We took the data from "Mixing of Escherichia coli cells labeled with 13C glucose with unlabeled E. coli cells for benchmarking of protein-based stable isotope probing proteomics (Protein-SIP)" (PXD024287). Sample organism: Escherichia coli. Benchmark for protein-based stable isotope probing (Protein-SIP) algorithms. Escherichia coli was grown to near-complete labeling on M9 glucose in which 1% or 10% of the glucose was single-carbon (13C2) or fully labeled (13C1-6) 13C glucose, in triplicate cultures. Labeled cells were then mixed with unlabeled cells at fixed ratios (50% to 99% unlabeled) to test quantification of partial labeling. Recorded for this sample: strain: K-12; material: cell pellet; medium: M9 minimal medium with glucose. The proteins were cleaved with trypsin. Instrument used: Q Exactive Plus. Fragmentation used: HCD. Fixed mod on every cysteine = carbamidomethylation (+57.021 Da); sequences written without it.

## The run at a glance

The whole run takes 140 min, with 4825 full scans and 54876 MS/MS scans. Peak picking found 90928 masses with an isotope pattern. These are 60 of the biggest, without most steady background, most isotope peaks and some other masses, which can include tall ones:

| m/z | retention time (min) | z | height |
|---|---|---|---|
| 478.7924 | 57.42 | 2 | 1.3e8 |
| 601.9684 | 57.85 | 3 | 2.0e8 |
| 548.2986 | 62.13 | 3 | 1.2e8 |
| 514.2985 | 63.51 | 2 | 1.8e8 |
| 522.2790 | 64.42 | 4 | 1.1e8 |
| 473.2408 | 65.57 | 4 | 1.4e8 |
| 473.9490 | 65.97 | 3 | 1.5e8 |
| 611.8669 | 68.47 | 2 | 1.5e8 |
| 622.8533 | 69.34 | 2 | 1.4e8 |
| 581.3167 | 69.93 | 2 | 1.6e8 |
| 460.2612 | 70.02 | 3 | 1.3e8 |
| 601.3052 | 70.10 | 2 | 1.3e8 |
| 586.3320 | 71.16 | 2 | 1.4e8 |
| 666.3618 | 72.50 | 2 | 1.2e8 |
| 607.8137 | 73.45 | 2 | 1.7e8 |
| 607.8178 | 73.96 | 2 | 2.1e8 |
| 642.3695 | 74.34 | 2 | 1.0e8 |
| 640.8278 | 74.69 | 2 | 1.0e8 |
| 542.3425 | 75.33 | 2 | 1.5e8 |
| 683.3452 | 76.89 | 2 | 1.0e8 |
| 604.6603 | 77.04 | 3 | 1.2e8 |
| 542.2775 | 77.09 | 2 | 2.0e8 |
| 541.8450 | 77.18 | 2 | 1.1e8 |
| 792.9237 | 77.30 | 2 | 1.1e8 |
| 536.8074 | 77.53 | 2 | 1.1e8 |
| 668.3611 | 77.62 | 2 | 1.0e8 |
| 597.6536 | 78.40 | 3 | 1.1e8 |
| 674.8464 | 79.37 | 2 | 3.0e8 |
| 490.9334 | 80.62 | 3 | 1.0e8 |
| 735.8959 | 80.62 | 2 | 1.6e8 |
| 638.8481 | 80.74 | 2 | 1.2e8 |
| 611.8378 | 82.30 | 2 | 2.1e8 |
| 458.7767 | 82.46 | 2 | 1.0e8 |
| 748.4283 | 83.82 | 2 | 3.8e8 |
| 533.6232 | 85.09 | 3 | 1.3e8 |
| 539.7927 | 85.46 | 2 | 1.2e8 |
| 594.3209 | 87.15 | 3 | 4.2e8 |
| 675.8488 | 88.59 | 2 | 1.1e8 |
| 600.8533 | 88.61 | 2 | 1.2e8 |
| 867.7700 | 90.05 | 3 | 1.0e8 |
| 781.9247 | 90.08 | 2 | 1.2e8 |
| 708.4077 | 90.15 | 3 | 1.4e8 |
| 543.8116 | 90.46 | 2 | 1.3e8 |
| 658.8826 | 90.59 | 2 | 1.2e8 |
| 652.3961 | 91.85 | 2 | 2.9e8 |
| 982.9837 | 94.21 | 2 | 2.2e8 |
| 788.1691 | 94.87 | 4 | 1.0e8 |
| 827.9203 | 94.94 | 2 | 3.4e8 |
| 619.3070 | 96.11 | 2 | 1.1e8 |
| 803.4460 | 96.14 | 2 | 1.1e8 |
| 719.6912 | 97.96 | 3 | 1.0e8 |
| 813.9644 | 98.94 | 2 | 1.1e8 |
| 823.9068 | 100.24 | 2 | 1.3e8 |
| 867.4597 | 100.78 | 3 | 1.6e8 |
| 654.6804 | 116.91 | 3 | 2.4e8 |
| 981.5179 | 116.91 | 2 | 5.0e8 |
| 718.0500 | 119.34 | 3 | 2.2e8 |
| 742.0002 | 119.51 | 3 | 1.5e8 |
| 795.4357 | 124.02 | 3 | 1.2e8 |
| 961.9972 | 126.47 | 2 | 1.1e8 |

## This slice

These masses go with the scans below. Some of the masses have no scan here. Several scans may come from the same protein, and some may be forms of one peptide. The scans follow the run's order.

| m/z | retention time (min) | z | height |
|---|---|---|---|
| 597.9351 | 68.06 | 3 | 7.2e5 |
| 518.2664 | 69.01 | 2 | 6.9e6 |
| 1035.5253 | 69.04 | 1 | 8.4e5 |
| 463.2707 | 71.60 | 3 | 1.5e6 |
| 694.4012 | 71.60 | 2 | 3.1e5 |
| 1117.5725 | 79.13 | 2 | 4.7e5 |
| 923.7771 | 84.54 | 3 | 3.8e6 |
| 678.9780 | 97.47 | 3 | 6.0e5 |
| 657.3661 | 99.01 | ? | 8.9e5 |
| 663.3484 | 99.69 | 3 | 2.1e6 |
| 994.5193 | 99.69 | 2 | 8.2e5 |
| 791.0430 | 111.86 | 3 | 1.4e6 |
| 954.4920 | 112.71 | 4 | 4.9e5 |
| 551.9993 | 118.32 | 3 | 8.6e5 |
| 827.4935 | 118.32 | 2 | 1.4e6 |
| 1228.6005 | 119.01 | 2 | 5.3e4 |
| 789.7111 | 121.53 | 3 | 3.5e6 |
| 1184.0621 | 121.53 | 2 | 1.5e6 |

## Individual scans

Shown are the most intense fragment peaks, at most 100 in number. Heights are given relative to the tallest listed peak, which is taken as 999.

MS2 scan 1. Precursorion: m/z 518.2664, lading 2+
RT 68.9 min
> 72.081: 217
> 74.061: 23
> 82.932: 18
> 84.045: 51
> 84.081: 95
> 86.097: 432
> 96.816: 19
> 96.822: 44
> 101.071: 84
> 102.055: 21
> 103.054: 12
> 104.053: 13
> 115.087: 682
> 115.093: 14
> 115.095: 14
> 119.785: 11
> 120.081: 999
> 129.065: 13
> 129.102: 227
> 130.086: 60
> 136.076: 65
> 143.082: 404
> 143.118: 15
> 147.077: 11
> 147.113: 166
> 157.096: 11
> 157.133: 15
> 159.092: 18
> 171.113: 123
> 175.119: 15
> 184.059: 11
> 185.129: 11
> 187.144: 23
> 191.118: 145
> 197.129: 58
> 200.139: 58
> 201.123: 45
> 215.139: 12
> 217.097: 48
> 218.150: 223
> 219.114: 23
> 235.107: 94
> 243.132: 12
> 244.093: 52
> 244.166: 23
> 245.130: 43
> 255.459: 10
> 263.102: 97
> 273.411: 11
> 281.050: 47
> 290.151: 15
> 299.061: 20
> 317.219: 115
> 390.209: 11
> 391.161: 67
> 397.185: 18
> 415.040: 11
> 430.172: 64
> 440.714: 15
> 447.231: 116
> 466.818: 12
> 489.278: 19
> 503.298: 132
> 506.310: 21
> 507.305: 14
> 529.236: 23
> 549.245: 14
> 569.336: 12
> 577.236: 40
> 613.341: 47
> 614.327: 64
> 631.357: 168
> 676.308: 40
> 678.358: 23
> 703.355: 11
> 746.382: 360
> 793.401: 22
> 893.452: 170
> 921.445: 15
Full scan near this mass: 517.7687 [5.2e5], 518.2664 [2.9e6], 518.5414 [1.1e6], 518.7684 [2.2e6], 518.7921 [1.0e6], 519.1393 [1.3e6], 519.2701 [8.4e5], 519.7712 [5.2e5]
Peaks accounted for:
147.113 → y1
218.150 → y2
317.219 → y3
503.298 → y4
631.357 → y5
746.382 → y6
893.452 → y7
447.231 → y7^2+
143.082 → b2
290.151 → b3
129.102 → y1-18
130.086 → y1-17
200.139 → y2-18
201.123 → y2-17
614.327 → y5-17
115.087 → a2
143.118 → int(VA-28)
171.113 → int(VA)
191.118 → int(AF-28)
219.114 → int(AF)
235.107 → int(FD-28)
244.093 → int(DQ)
263.102 → int(FD)
391.161 → int(FDQ)
430.172 → int(DQW)
72.081 → V immonium
84.045 → Q-17 immonium
84.081 → K-17 immonium
101.071 → Q immonium
120.081 → F immonium
159.092 → W immonium
Possible peptides:
#1 AAFDQWVAK - 99%
Protein: Cytochrome bo(3) ubiquinol oxidase subunit 2 (cyoA, P0ABJ1)

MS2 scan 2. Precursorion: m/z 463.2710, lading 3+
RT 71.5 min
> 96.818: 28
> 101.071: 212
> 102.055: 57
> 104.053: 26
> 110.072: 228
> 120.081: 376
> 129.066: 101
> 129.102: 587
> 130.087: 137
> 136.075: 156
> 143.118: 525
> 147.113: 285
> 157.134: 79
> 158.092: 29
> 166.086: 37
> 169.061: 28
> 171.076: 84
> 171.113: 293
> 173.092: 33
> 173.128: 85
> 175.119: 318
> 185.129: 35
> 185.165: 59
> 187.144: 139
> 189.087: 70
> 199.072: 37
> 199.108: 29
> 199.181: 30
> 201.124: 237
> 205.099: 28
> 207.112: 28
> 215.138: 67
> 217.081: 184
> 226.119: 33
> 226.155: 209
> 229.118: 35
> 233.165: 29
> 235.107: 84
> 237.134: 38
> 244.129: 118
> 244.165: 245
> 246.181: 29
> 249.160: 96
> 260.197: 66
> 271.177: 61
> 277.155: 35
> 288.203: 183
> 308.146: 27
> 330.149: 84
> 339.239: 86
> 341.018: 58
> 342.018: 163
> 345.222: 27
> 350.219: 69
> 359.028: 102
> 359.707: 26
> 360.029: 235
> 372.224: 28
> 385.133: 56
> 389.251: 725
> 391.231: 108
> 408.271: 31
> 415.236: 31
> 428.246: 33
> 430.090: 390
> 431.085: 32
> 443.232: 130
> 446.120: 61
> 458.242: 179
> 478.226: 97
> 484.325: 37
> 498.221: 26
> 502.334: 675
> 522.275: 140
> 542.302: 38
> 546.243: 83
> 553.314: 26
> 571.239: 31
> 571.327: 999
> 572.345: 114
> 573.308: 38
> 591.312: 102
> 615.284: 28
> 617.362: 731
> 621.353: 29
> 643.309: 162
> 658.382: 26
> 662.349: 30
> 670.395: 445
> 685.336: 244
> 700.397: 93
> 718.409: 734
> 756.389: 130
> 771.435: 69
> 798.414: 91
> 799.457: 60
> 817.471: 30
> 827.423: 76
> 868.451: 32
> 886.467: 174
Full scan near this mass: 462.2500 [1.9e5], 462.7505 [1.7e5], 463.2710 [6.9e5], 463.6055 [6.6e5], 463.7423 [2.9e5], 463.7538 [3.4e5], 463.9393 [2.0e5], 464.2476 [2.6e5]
Peaks accounted for:
175.119 → y1
288.203 → y2
389.251 → y3
502.334 → y4
617.362 → y5
718.409 → y6
359.707 → y6^2+
817.471 → y7
226.155 → b2
458.242 → b4
571.327 → b5
670.395 → b6
771.435 → b7
886.467 → b8
158.092 → y1-17
271.177 → y2-17
372.224 → y3-17
484.325 → y4-18
700.397 → y6-18
621.353 → y11-18^2+
553.314 → b5-18
868.451 → b8-18
171.113 → int(PT-28)
173.128 → int(VT-28)
187.144 → int(LT-28)
189.087 → int(TD-28)
199.072 → int(TD-18)
199.108 → int(PT)
201.124 → int(VT)
215.138 → int(LT)
217.081 → int(TD)
229.118 → int(DL)
330.149 → int(PTM)
443.232 → int(PTML)
542.302 → int(PTMLV)
104.053 → M immonium
Possible peptides:
#1 KPTMLVTDLTLR - 99%
Protein: Catalase-peroxidase 1 (katG1, Q7A978) (or a close relative)

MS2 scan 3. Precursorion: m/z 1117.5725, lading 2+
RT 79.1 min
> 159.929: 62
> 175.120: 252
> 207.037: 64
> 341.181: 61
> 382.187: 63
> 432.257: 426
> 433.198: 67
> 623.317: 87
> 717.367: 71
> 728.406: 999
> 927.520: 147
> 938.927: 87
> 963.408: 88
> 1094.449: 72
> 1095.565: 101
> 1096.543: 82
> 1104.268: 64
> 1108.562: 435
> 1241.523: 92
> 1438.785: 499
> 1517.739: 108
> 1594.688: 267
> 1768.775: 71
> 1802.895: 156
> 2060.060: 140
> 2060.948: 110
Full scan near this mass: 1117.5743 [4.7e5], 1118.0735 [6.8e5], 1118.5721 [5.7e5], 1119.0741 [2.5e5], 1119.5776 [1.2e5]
Peaks accounted for: -
Possible peptides: unidentified

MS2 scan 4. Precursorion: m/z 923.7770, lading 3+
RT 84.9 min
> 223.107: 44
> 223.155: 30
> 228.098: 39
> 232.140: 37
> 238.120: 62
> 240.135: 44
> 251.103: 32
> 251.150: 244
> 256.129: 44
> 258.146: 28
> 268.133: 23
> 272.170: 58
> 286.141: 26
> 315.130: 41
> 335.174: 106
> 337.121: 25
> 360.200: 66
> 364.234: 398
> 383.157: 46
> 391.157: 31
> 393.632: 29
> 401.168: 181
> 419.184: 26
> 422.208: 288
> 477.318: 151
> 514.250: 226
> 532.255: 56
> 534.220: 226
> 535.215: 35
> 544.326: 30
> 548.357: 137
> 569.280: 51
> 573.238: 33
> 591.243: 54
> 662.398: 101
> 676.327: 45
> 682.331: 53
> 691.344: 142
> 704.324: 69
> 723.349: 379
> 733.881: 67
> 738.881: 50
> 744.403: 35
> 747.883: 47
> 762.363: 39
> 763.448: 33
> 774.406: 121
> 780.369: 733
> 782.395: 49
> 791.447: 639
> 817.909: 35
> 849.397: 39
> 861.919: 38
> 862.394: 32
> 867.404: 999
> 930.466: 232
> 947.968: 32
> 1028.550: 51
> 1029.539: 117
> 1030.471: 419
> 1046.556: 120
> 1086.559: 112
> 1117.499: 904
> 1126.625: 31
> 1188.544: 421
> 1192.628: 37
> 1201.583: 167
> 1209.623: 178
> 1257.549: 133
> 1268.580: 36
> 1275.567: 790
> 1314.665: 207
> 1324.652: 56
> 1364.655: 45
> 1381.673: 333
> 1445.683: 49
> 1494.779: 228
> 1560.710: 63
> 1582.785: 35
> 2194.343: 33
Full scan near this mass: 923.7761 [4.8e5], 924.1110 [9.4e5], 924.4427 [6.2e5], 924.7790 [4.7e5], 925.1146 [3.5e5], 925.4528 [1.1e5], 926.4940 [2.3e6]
Peaks accounted for:
335.174 → y3
422.208 → y4
569.280 → y5
723.349 → y7
780.369 → y8
867.404 → y9
1030.471 → y10
1117.499 → y11
1188.544 → y12
1275.567 → y13
1445.683 → y15
1560.710 → y16
862.394 → y17^2+
251.150 → b2
364.234 → b3
477.318 → b4
548.357 → b5
662.398 → b6
791.447 → b7
1046.556 → b10
1209.623 → b11
1324.652 → b12
1381.673 → b13
691.344 → b13^2+
1494.779 → b14
747.883 → b14^2+
762.363 → y8-18
849.397 → y9-18
1257.549 → y13-18
774.406 → b7-17
1028.550 → b10-18
1029.539 → b10-17
1364.655 → b13-17
682.331 → b13-18^2+
738.881 → b14-18^2+
782.395 → b15-18^2+
817.909 → b16-18^2+
861.919 → b17-17^2+
223.155 → a2
763.448 → a7
223.107 → int(SY-28)
238.120 → int(PGT-18)
240.135 → int(GIS-18)
251.103 → int(SY)
256.129 → int(PGT)
258.146 → int(GIS)
286.141 → int(DGI)
315.130 → int(ANE)
534.220 → int(PGTYD)
591.243 → int(PGTYDG)
Possible peptides:
#1 LHLIANEPGTYDGISASYSGPGFSGMK - 99%
Protein: Cytochrome bo(3) ubiquinol oxidase subunit 2 (cyoA, P0ABJ1)
Probable second peptide in the scan: DTTTIIDGVGEEAAIQGR (2+, m/z 923.46): y2 232.140, y3 360.200, y7 744.403, y9 930.466, y11 1086.559, y12 1201.583, y13 1314.665

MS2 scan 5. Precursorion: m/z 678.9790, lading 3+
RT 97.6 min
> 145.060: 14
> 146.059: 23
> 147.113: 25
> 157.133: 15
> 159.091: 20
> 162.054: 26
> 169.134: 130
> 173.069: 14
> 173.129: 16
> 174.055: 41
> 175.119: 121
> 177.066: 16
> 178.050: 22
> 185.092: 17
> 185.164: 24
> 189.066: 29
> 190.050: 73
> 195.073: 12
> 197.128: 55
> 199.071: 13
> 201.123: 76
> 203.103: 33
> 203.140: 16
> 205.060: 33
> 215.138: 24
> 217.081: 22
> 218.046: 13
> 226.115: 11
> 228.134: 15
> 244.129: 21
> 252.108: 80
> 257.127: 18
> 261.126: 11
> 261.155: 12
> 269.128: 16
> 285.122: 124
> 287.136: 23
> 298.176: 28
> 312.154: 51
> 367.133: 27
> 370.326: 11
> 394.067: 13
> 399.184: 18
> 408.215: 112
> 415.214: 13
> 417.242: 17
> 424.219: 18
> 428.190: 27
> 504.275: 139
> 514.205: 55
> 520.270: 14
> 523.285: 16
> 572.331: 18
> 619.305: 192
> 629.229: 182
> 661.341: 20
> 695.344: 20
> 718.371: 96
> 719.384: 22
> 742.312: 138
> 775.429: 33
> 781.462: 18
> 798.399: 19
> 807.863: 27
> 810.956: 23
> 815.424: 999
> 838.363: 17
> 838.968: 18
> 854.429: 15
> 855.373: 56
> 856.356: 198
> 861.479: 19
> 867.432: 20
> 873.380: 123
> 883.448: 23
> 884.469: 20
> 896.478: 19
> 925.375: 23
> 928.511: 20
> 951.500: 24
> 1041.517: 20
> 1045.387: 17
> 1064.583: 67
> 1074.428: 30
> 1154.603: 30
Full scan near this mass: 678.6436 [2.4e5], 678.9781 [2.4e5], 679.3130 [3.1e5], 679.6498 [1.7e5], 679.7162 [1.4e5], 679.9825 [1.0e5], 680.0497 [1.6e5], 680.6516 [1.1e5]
Peaks accounted for: -
Possible peptides: unassigned

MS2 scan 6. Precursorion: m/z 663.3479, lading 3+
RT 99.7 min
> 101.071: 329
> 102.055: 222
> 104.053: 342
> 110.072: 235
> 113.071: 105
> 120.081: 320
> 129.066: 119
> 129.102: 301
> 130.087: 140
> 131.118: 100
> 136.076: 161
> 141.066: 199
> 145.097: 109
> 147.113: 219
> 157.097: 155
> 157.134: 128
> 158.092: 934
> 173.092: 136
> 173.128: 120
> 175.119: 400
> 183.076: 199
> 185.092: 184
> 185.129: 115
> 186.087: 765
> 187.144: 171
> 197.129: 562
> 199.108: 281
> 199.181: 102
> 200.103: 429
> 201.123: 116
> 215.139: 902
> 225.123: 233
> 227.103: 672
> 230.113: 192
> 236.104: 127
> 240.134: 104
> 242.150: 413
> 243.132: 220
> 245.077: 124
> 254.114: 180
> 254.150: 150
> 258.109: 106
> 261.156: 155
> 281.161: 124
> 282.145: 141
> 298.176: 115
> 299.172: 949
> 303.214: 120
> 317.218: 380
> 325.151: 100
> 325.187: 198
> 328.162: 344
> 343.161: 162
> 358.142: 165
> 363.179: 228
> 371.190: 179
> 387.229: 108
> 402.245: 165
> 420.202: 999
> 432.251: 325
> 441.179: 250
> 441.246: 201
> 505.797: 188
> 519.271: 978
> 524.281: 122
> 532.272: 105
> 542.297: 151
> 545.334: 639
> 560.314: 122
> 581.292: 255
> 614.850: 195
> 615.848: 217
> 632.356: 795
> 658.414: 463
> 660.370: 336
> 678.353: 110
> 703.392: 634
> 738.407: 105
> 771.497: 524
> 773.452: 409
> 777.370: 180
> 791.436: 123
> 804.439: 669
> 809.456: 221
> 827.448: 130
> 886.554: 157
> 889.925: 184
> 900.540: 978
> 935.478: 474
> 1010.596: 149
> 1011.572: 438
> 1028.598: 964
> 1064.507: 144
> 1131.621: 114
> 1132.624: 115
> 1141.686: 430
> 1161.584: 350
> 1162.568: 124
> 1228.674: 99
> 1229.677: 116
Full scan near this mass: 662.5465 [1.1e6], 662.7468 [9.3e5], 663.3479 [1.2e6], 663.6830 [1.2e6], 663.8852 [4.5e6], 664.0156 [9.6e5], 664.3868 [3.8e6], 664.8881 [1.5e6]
Peaks accounted for:
175.119 → y1
363.179 → y3
420.202 → y4
519.271 → y5
632.356 → y6
703.392 → y7
804.439 → y8
935.478 → y9
1161.584 → y11
581.292 → y11^2+
200.103 → b2
328.162 → b3
441.246 → b4
542.297 → b5
158.092 → y1-17
183.076 → b2-17
524.281 → b5-18
809.456 → b8-18
358.142 → int(PEM)
101.071 → Q immonium
102.055 → E immonium
104.053 → M immonium
Possible peptides:
#1 AQQLTLTAPEMTALVGGMR - 99%
Protein: Catalase-peroxidase 1 (katG1, Q7A978) (or a close relative)
Probable second peptide in the scan: NALQELIIDGIK (2+, m/z 663.89): y1 147.113, b2 186.087, b3 299.172, y3 317.218, y6 658.414, y7 771.497, y8 900.540, y9 1028.598, y10 1141.686

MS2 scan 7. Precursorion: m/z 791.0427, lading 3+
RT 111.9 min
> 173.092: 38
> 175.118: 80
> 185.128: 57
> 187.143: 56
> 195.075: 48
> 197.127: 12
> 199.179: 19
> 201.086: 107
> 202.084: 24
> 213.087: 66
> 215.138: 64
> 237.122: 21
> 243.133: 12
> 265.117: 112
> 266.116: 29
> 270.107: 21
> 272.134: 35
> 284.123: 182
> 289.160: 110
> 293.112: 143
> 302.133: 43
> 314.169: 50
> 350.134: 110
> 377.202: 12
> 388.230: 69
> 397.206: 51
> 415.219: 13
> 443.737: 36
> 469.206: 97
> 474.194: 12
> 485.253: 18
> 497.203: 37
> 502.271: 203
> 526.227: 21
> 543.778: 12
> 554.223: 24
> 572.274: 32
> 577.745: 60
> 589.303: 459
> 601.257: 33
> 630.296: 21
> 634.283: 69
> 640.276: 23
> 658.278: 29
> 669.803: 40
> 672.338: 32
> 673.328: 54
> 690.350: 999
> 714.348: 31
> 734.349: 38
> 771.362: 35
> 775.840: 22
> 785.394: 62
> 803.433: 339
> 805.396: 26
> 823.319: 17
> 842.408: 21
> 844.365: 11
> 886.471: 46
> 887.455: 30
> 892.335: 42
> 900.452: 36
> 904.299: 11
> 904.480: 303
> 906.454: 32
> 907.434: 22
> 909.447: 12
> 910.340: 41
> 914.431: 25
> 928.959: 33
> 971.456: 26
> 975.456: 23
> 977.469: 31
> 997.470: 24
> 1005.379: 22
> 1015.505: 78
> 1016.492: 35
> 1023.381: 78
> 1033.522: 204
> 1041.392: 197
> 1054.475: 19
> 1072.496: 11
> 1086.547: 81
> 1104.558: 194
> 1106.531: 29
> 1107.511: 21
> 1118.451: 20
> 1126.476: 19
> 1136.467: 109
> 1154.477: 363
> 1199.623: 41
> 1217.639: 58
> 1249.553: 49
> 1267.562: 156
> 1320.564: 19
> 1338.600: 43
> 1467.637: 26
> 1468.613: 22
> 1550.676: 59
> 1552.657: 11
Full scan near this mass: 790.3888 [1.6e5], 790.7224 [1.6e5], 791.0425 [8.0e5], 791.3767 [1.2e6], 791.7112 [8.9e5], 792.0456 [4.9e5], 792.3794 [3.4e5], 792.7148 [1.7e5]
Peaks accounted for: -
Possible peptides: no reliable match

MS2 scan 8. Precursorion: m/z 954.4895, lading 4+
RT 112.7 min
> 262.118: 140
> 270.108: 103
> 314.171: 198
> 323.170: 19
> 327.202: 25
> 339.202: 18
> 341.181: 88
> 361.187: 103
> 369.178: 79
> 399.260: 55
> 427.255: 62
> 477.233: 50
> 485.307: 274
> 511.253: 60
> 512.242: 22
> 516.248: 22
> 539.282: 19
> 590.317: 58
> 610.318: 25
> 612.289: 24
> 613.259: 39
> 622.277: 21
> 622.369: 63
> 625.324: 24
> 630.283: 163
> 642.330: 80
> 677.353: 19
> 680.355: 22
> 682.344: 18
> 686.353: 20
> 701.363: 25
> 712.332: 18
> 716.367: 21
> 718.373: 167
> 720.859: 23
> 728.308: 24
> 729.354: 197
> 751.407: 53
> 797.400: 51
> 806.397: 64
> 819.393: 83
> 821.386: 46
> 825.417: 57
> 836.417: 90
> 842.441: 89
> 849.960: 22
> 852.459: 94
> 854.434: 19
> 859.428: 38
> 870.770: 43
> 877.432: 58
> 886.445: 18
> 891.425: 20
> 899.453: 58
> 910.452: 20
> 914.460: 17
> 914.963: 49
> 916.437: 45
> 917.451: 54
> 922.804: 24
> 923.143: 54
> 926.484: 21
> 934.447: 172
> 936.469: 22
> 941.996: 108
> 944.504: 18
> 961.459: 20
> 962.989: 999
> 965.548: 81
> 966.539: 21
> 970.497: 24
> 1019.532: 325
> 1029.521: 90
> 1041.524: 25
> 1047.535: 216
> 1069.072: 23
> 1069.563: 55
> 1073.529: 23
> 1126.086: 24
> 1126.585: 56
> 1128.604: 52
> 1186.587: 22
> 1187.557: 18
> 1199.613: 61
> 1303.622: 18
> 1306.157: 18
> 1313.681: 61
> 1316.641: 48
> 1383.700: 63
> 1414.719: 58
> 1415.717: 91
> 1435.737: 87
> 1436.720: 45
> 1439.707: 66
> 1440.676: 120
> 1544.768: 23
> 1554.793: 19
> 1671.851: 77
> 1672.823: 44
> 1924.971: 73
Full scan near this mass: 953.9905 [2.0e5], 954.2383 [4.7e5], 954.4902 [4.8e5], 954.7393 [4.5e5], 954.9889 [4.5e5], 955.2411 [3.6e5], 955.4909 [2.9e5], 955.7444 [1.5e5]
Peaks accounted for:
485.307 → y5
622.369 → y6
751.407 → y7
852.459 → y8
965.548 → y9
1128.604 → y10
1313.681 → y12
1414.719 → y13
1671.851 → y16
836.417 → y16^2+
914.460 → y18^2+
1924.971 → y19
962.989 → y19^2+
642.330 → y19^3+
1019.532 → y20^2+
1069.072 → y21^2+
1126.086 → y22^2+
1199.613 → y23^2+
1383.700 → y27^2+
922.804 → y27^3+
314.171 → b3
427.255 → b4
590.317 → b5
677.353 → b6
806.397 → b7
877.432 → b8
934.447 → b9
1047.535 → b10
1316.641 → b13
1415.717 → b14
859.428 → b8-18
916.437 → b9-18
1029.521 → b10-18
1126.585 → b11-18
1544.768 → b15-18
399.260 → a4
262.118 → int(FN)
270.108 → int(PDG)
327.202 → int(NVL)
339.202 → int(AGLP)
361.187 → int(VFN)
369.178 → int(PDGV)
477.233 → int(AEIY)
511.253 → int(PGVGAE)
516.248 → int(PDGVF)
630.283 → int(PDGVFN)
914.963 → y18^2+ 13C
923.143 → y27^3+ 13C
Possible peptides:
#1 LAEIYSEAGLPDGVFNVLPGVGAETGQYLTEHPGIAK picked at isotope +2 - 98%
Protein: Betaine aldehyde dehydrogenase (betB, Q7AH91)

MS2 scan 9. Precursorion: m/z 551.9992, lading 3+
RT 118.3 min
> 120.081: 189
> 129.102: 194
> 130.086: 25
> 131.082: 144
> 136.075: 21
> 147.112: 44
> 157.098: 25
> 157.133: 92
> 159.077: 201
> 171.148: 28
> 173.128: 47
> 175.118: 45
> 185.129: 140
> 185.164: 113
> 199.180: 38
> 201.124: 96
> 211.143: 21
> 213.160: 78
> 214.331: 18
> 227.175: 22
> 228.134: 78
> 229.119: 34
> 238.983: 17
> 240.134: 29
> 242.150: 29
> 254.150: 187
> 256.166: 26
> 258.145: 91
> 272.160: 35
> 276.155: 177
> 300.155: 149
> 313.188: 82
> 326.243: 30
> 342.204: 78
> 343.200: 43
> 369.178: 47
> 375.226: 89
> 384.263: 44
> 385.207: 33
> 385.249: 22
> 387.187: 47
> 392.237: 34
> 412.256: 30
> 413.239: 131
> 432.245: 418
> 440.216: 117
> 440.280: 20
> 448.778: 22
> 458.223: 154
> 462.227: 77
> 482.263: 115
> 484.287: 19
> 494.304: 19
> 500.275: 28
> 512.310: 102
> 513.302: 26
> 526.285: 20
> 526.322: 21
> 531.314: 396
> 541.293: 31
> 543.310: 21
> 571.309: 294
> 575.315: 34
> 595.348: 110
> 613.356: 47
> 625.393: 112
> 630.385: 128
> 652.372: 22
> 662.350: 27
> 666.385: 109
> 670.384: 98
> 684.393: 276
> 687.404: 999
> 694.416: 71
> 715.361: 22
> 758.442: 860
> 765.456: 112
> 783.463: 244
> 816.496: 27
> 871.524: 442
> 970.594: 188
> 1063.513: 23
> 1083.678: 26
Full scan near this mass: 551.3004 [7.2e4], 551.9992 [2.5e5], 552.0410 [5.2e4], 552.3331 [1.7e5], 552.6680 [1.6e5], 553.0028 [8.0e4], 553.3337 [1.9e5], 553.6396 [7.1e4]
Peaks accounted for:
147.112 → y1
276.155 → y2
375.226 → y3
432.245 → y4
531.314 → y5
630.385 → y6
687.404 → y7
758.442 → y8
871.524 → y9
970.594 → y10
1083.678 → y11
159.077 → b2
272.160 → b3
343.200 → b4
458.223 → b5
571.309 → b6
684.393 → b7
783.463 → b8
129.102 → y1-18
130.086 → y1-17
258.145 → y2-18
513.302 → y5-18
613.356 → y6-17
670.384 → y7-17
254.150 → b3-18
440.216 → b5-18
666.385 → b7-18
765.456 → b8-18
131.082 → a2
543.310 → a6
157.098 → int(GV)
157.133 → int(LA-28)
173.128 → int(SL-28)
185.129 → int(LA)
185.164 → int(IV-28)
199.180 → int(II-28)
201.124 → int(SL)
213.160 → int(IV)
227.175 → int(II)
228.134 → int(AGV)
229.119 → int(DI)
242.150 → int(LAG)
256.166 → int(GVV)
300.155 → int(LAD)
313.188 → int(GVVG)
326.243 → int(IIV)
342.204 → int(DII)
385.207 → int(VGVE)
387.187 → int(SLAD)
413.239 → int(LADI)
Possible peptides:
#1 ASLADIIVLAGVVGVEK - 99%
Protein: Catalase-peroxidase 1 (katG1, Q7A978) (or a close relative)

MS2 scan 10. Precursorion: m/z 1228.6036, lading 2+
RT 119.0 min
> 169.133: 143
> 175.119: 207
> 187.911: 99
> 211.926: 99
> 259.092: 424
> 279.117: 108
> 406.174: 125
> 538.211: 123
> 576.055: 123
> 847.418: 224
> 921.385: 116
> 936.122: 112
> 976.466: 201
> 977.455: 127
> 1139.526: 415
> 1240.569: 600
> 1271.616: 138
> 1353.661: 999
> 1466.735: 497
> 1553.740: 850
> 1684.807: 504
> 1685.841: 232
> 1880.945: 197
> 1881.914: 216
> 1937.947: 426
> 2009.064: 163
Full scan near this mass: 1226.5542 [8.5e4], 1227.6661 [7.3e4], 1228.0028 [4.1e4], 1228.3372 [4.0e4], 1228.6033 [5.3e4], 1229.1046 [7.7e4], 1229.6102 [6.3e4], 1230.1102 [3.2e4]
Peaks accounted for:
175.119 → y1
847.418 → y7
976.466 → y8
1139.526 → y9
1240.569 → y10
1353.661 → y11
1466.735 → y12
1684.807 → y14
1880.945 → y16
1937.947 → y17
259.092 → b2
Possible peptides:
#1 EEIFGPVMSILTYESEDEVIR - 99%
Protein: Betaine aldehyde dehydrogenase (betB, Q7AH91)

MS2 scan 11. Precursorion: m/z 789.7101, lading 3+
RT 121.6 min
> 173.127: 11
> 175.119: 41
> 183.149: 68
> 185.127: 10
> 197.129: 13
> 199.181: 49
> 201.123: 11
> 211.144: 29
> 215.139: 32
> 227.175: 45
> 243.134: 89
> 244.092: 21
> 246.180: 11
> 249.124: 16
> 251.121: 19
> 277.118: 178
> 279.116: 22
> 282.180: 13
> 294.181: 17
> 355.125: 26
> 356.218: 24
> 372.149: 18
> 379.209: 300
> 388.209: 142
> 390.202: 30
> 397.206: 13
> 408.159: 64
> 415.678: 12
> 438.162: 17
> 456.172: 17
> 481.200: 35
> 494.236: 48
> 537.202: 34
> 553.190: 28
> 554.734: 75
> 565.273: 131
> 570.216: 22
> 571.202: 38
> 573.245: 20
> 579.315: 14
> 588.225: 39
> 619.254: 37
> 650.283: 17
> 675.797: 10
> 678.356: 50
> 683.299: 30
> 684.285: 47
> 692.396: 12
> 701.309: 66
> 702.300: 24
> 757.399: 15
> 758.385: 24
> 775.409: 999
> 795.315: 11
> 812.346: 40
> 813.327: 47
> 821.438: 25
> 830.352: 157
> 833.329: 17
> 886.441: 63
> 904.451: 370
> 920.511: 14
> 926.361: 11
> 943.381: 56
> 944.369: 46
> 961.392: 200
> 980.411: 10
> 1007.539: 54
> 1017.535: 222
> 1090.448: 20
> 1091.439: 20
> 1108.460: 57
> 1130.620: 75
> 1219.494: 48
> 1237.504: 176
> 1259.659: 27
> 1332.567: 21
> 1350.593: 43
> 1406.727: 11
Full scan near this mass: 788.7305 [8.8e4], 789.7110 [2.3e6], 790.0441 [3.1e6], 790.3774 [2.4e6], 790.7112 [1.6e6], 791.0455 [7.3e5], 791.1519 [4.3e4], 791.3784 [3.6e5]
Peaks accounted for:
175.119 → y1
379.209 → y3
494.236 → y4
565.273 → y5
678.356 → y6
775.409 → y7
388.209 → y7^2+
904.451 → y8
1017.535 → y9
1130.620 → y10
1259.659 → y11
1406.727 → y12
244.092 → b2
372.149 → b3
588.225 → b5
701.309 → b6
830.352 → b7
961.392 → b8
1108.460 → b9
1237.504 → b10
1350.593 → b11
757.399 → y7-18
758.385 → y7-17
886.441 → y8-18
355.125 → b3-17
456.172 → b4-17
570.216 → b5-18
571.202 → b5-17
683.299 → b6-18
684.285 → b6-17
812.346 → b7-18
813.327 → b7-17
943.381 → b8-18
944.369 → b8-17
1090.448 → b9-18
1091.439 → b9-17
1219.494 → b10-18
1332.567 → b11-18
183.149 → int(PI-28)
199.181 → int(LL-28)
211.144 → int(PI)
215.139 → int(IE-28)
227.175 → int(LL)
243.134 → int(IE)
249.124 → int(FE-28)
251.121 → int(MF-28)
277.118 → int(FE)
279.116 → int(MF)
282.180 → int(PIA)
356.218 → int(ELL)
390.202 → int(FEL)
397.206 → int(PIAD)
408.159 → int(EMF)
537.202 → int(EMFE)
Possible peptides:
#1 QDQTDIEMFELLEPIADGFR - 99%
Protein: Catalase-peroxidase 1 (katG1, Q7A978) (or a close relative)
Probable second peptide in the scan: LAEGEEFTVGQSISVELFADVK (3+, m/z 790.07): b2 185.127, y2 246.180, y5 579.315, y6 692.396, y7 821.438, y8 920.511, y9 1007.539

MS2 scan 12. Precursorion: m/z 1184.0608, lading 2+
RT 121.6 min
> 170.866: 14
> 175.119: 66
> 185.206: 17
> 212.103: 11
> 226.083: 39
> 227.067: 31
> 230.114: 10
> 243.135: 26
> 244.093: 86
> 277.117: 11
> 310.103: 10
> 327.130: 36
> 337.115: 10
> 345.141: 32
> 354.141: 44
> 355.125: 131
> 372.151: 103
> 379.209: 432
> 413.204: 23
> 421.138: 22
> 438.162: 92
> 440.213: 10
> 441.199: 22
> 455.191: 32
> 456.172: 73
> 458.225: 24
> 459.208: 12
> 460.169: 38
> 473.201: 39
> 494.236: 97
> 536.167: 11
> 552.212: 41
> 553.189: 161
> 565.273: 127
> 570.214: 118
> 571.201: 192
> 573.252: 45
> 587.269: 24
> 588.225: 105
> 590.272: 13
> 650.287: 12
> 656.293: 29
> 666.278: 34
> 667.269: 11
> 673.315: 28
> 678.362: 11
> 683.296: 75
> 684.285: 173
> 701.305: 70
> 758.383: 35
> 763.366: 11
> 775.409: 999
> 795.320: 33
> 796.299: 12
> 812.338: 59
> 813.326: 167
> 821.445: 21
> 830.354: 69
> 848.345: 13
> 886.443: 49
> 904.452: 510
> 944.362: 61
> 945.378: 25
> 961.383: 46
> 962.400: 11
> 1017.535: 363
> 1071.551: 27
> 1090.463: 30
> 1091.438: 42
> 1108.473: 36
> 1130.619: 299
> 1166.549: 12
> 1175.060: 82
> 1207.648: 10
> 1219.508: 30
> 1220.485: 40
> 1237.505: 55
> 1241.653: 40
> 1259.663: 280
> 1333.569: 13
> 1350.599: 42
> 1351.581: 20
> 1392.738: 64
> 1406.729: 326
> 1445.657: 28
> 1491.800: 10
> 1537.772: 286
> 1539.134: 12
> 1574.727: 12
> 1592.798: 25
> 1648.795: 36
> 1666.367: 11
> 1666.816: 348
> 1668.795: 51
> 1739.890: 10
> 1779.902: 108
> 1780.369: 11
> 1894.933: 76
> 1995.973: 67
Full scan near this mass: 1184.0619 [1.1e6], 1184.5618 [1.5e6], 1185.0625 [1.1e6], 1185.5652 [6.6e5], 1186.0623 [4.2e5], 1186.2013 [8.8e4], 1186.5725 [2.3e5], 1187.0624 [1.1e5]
Same neutral mass as scan 11, in a different charge state and at about the same time. Shared peaks include that scan's y5, y6, y7, y8, y9, y10, y11 and y12.
Peaks accounted for:
175.119 → y1
379.209 → y3
494.236 → y4
565.273 → y5
678.362 → y6
775.409 → y7
904.452 → y8
1017.535 → y9
1130.619 → y10
1259.663 → y11
1406.729 → y12
1537.772 → y13
1666.816 → y14
1779.902 → y15
1894.933 → y16
1995.973 → y17
244.093 → b2
372.151 → b3
473.201 → b4
588.225 → b5
701.305 → b6
830.354 → b7
1237.505 → b10
1350.599 → b11
758.383 → y7-17
886.443 → y8-18
1241.653 → y11-18
1648.795 → y14-18
226.083 → b2-18
227.067 → b2-17
354.141 → b3-18
355.125 → b3-17
455.191 → b4-18
456.172 → b4-17
570.214 → b5-18
571.201 → b5-17
683.296 → b6-18
684.285 → b6-17
812.338 → b7-18
813.326 → b7-17
944.362 → b8-17
1091.438 → b9-17
1220.485 → b10-17
1333.569 → b11-17
1445.657 → b12-18
673.315 → a6
1175.060 → precursor-18^2+
212.103 → int(QT-18)
230.114 → int(QT)
243.135 → int(IE)
277.117 → int(FE)
327.130 → int(DQT-18)
345.141 → int(DQT)
458.225 → int(QTDI)
459.208 → int(TDIE)
460.169 → int(DQTD)
Possible peptides:
#1 QDQTDIEMFELLEPIADGFR - 99%
Protein: Catalase-peroxidase 1 (katG1, Q7A978) (or a close relative)

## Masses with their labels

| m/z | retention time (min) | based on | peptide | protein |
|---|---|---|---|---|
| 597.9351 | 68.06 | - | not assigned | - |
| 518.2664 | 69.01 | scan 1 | AAFDQWVAK | cyoA |
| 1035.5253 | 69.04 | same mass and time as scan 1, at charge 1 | AAFDQWVAK | cyoA |
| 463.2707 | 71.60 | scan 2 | KPTMLVTDLTLR | katG1 (or a close relative) |
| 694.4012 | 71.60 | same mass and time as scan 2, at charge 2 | KPTMLVTDLTLR | katG1 (or a close relative) |
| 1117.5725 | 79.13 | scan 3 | not assigned | - |
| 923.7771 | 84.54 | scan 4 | LHLIANEPGTYDGISASYSGPGFSGMK | cyoA |
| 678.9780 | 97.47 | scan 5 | not assigned | - |
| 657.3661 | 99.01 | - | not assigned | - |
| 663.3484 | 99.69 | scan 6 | AQQLTLTAPEMTALVGGMR | katG1 (or a close relative) |
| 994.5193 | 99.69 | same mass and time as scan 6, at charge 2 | AQQLTLTAPEMTALVGGMR | katG1 (or a close relative) |
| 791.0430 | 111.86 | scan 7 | not assigned | - |
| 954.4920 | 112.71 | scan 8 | LAEIYSEAGLPDGVFNVLPGVGAETGQYLTEHPGIAK picked at isotope +2 | betB |
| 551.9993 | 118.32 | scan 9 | ASLADIIVLAGVVGVEK | katG1 (or a close relative) |
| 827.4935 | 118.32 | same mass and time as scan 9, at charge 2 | ASLADIIVLAGVVGVEK | katG1 (or a close relative) |
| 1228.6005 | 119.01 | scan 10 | EEIFGPVMSILTYESEDEVIR | betB |
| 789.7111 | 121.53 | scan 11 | QDQTDIEMFELLEPIADGFR | katG1 (or a close relative) |
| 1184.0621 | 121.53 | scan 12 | QDQTDIEMFELLEPIADGFR | katG1 (or a close relative) |

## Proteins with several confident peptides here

- Scans 1 and 4: 2 peptides of Cytochrome bo(3) ubiquinol oxidase subunit 2 (cyoA, P0ABJ1). These scans cover residues 193-219 and 229-237 of its 315 residues.
- Scans 2, 6, 9, 11 and 12: 4 peptides of Catalase-peroxidase 1 (katG1, Q7A978). These scans cover residues 370-381, 523-539, 561-580 and 599-617 of its 726 residues. Each could also come from a close relative.
- Scans 8 and 10: 2 peptides of Betaine aldehyde dehydrogenase (betB, Q7AH91). These scans cover residues 188-224 and 386-406 of its 490 residues.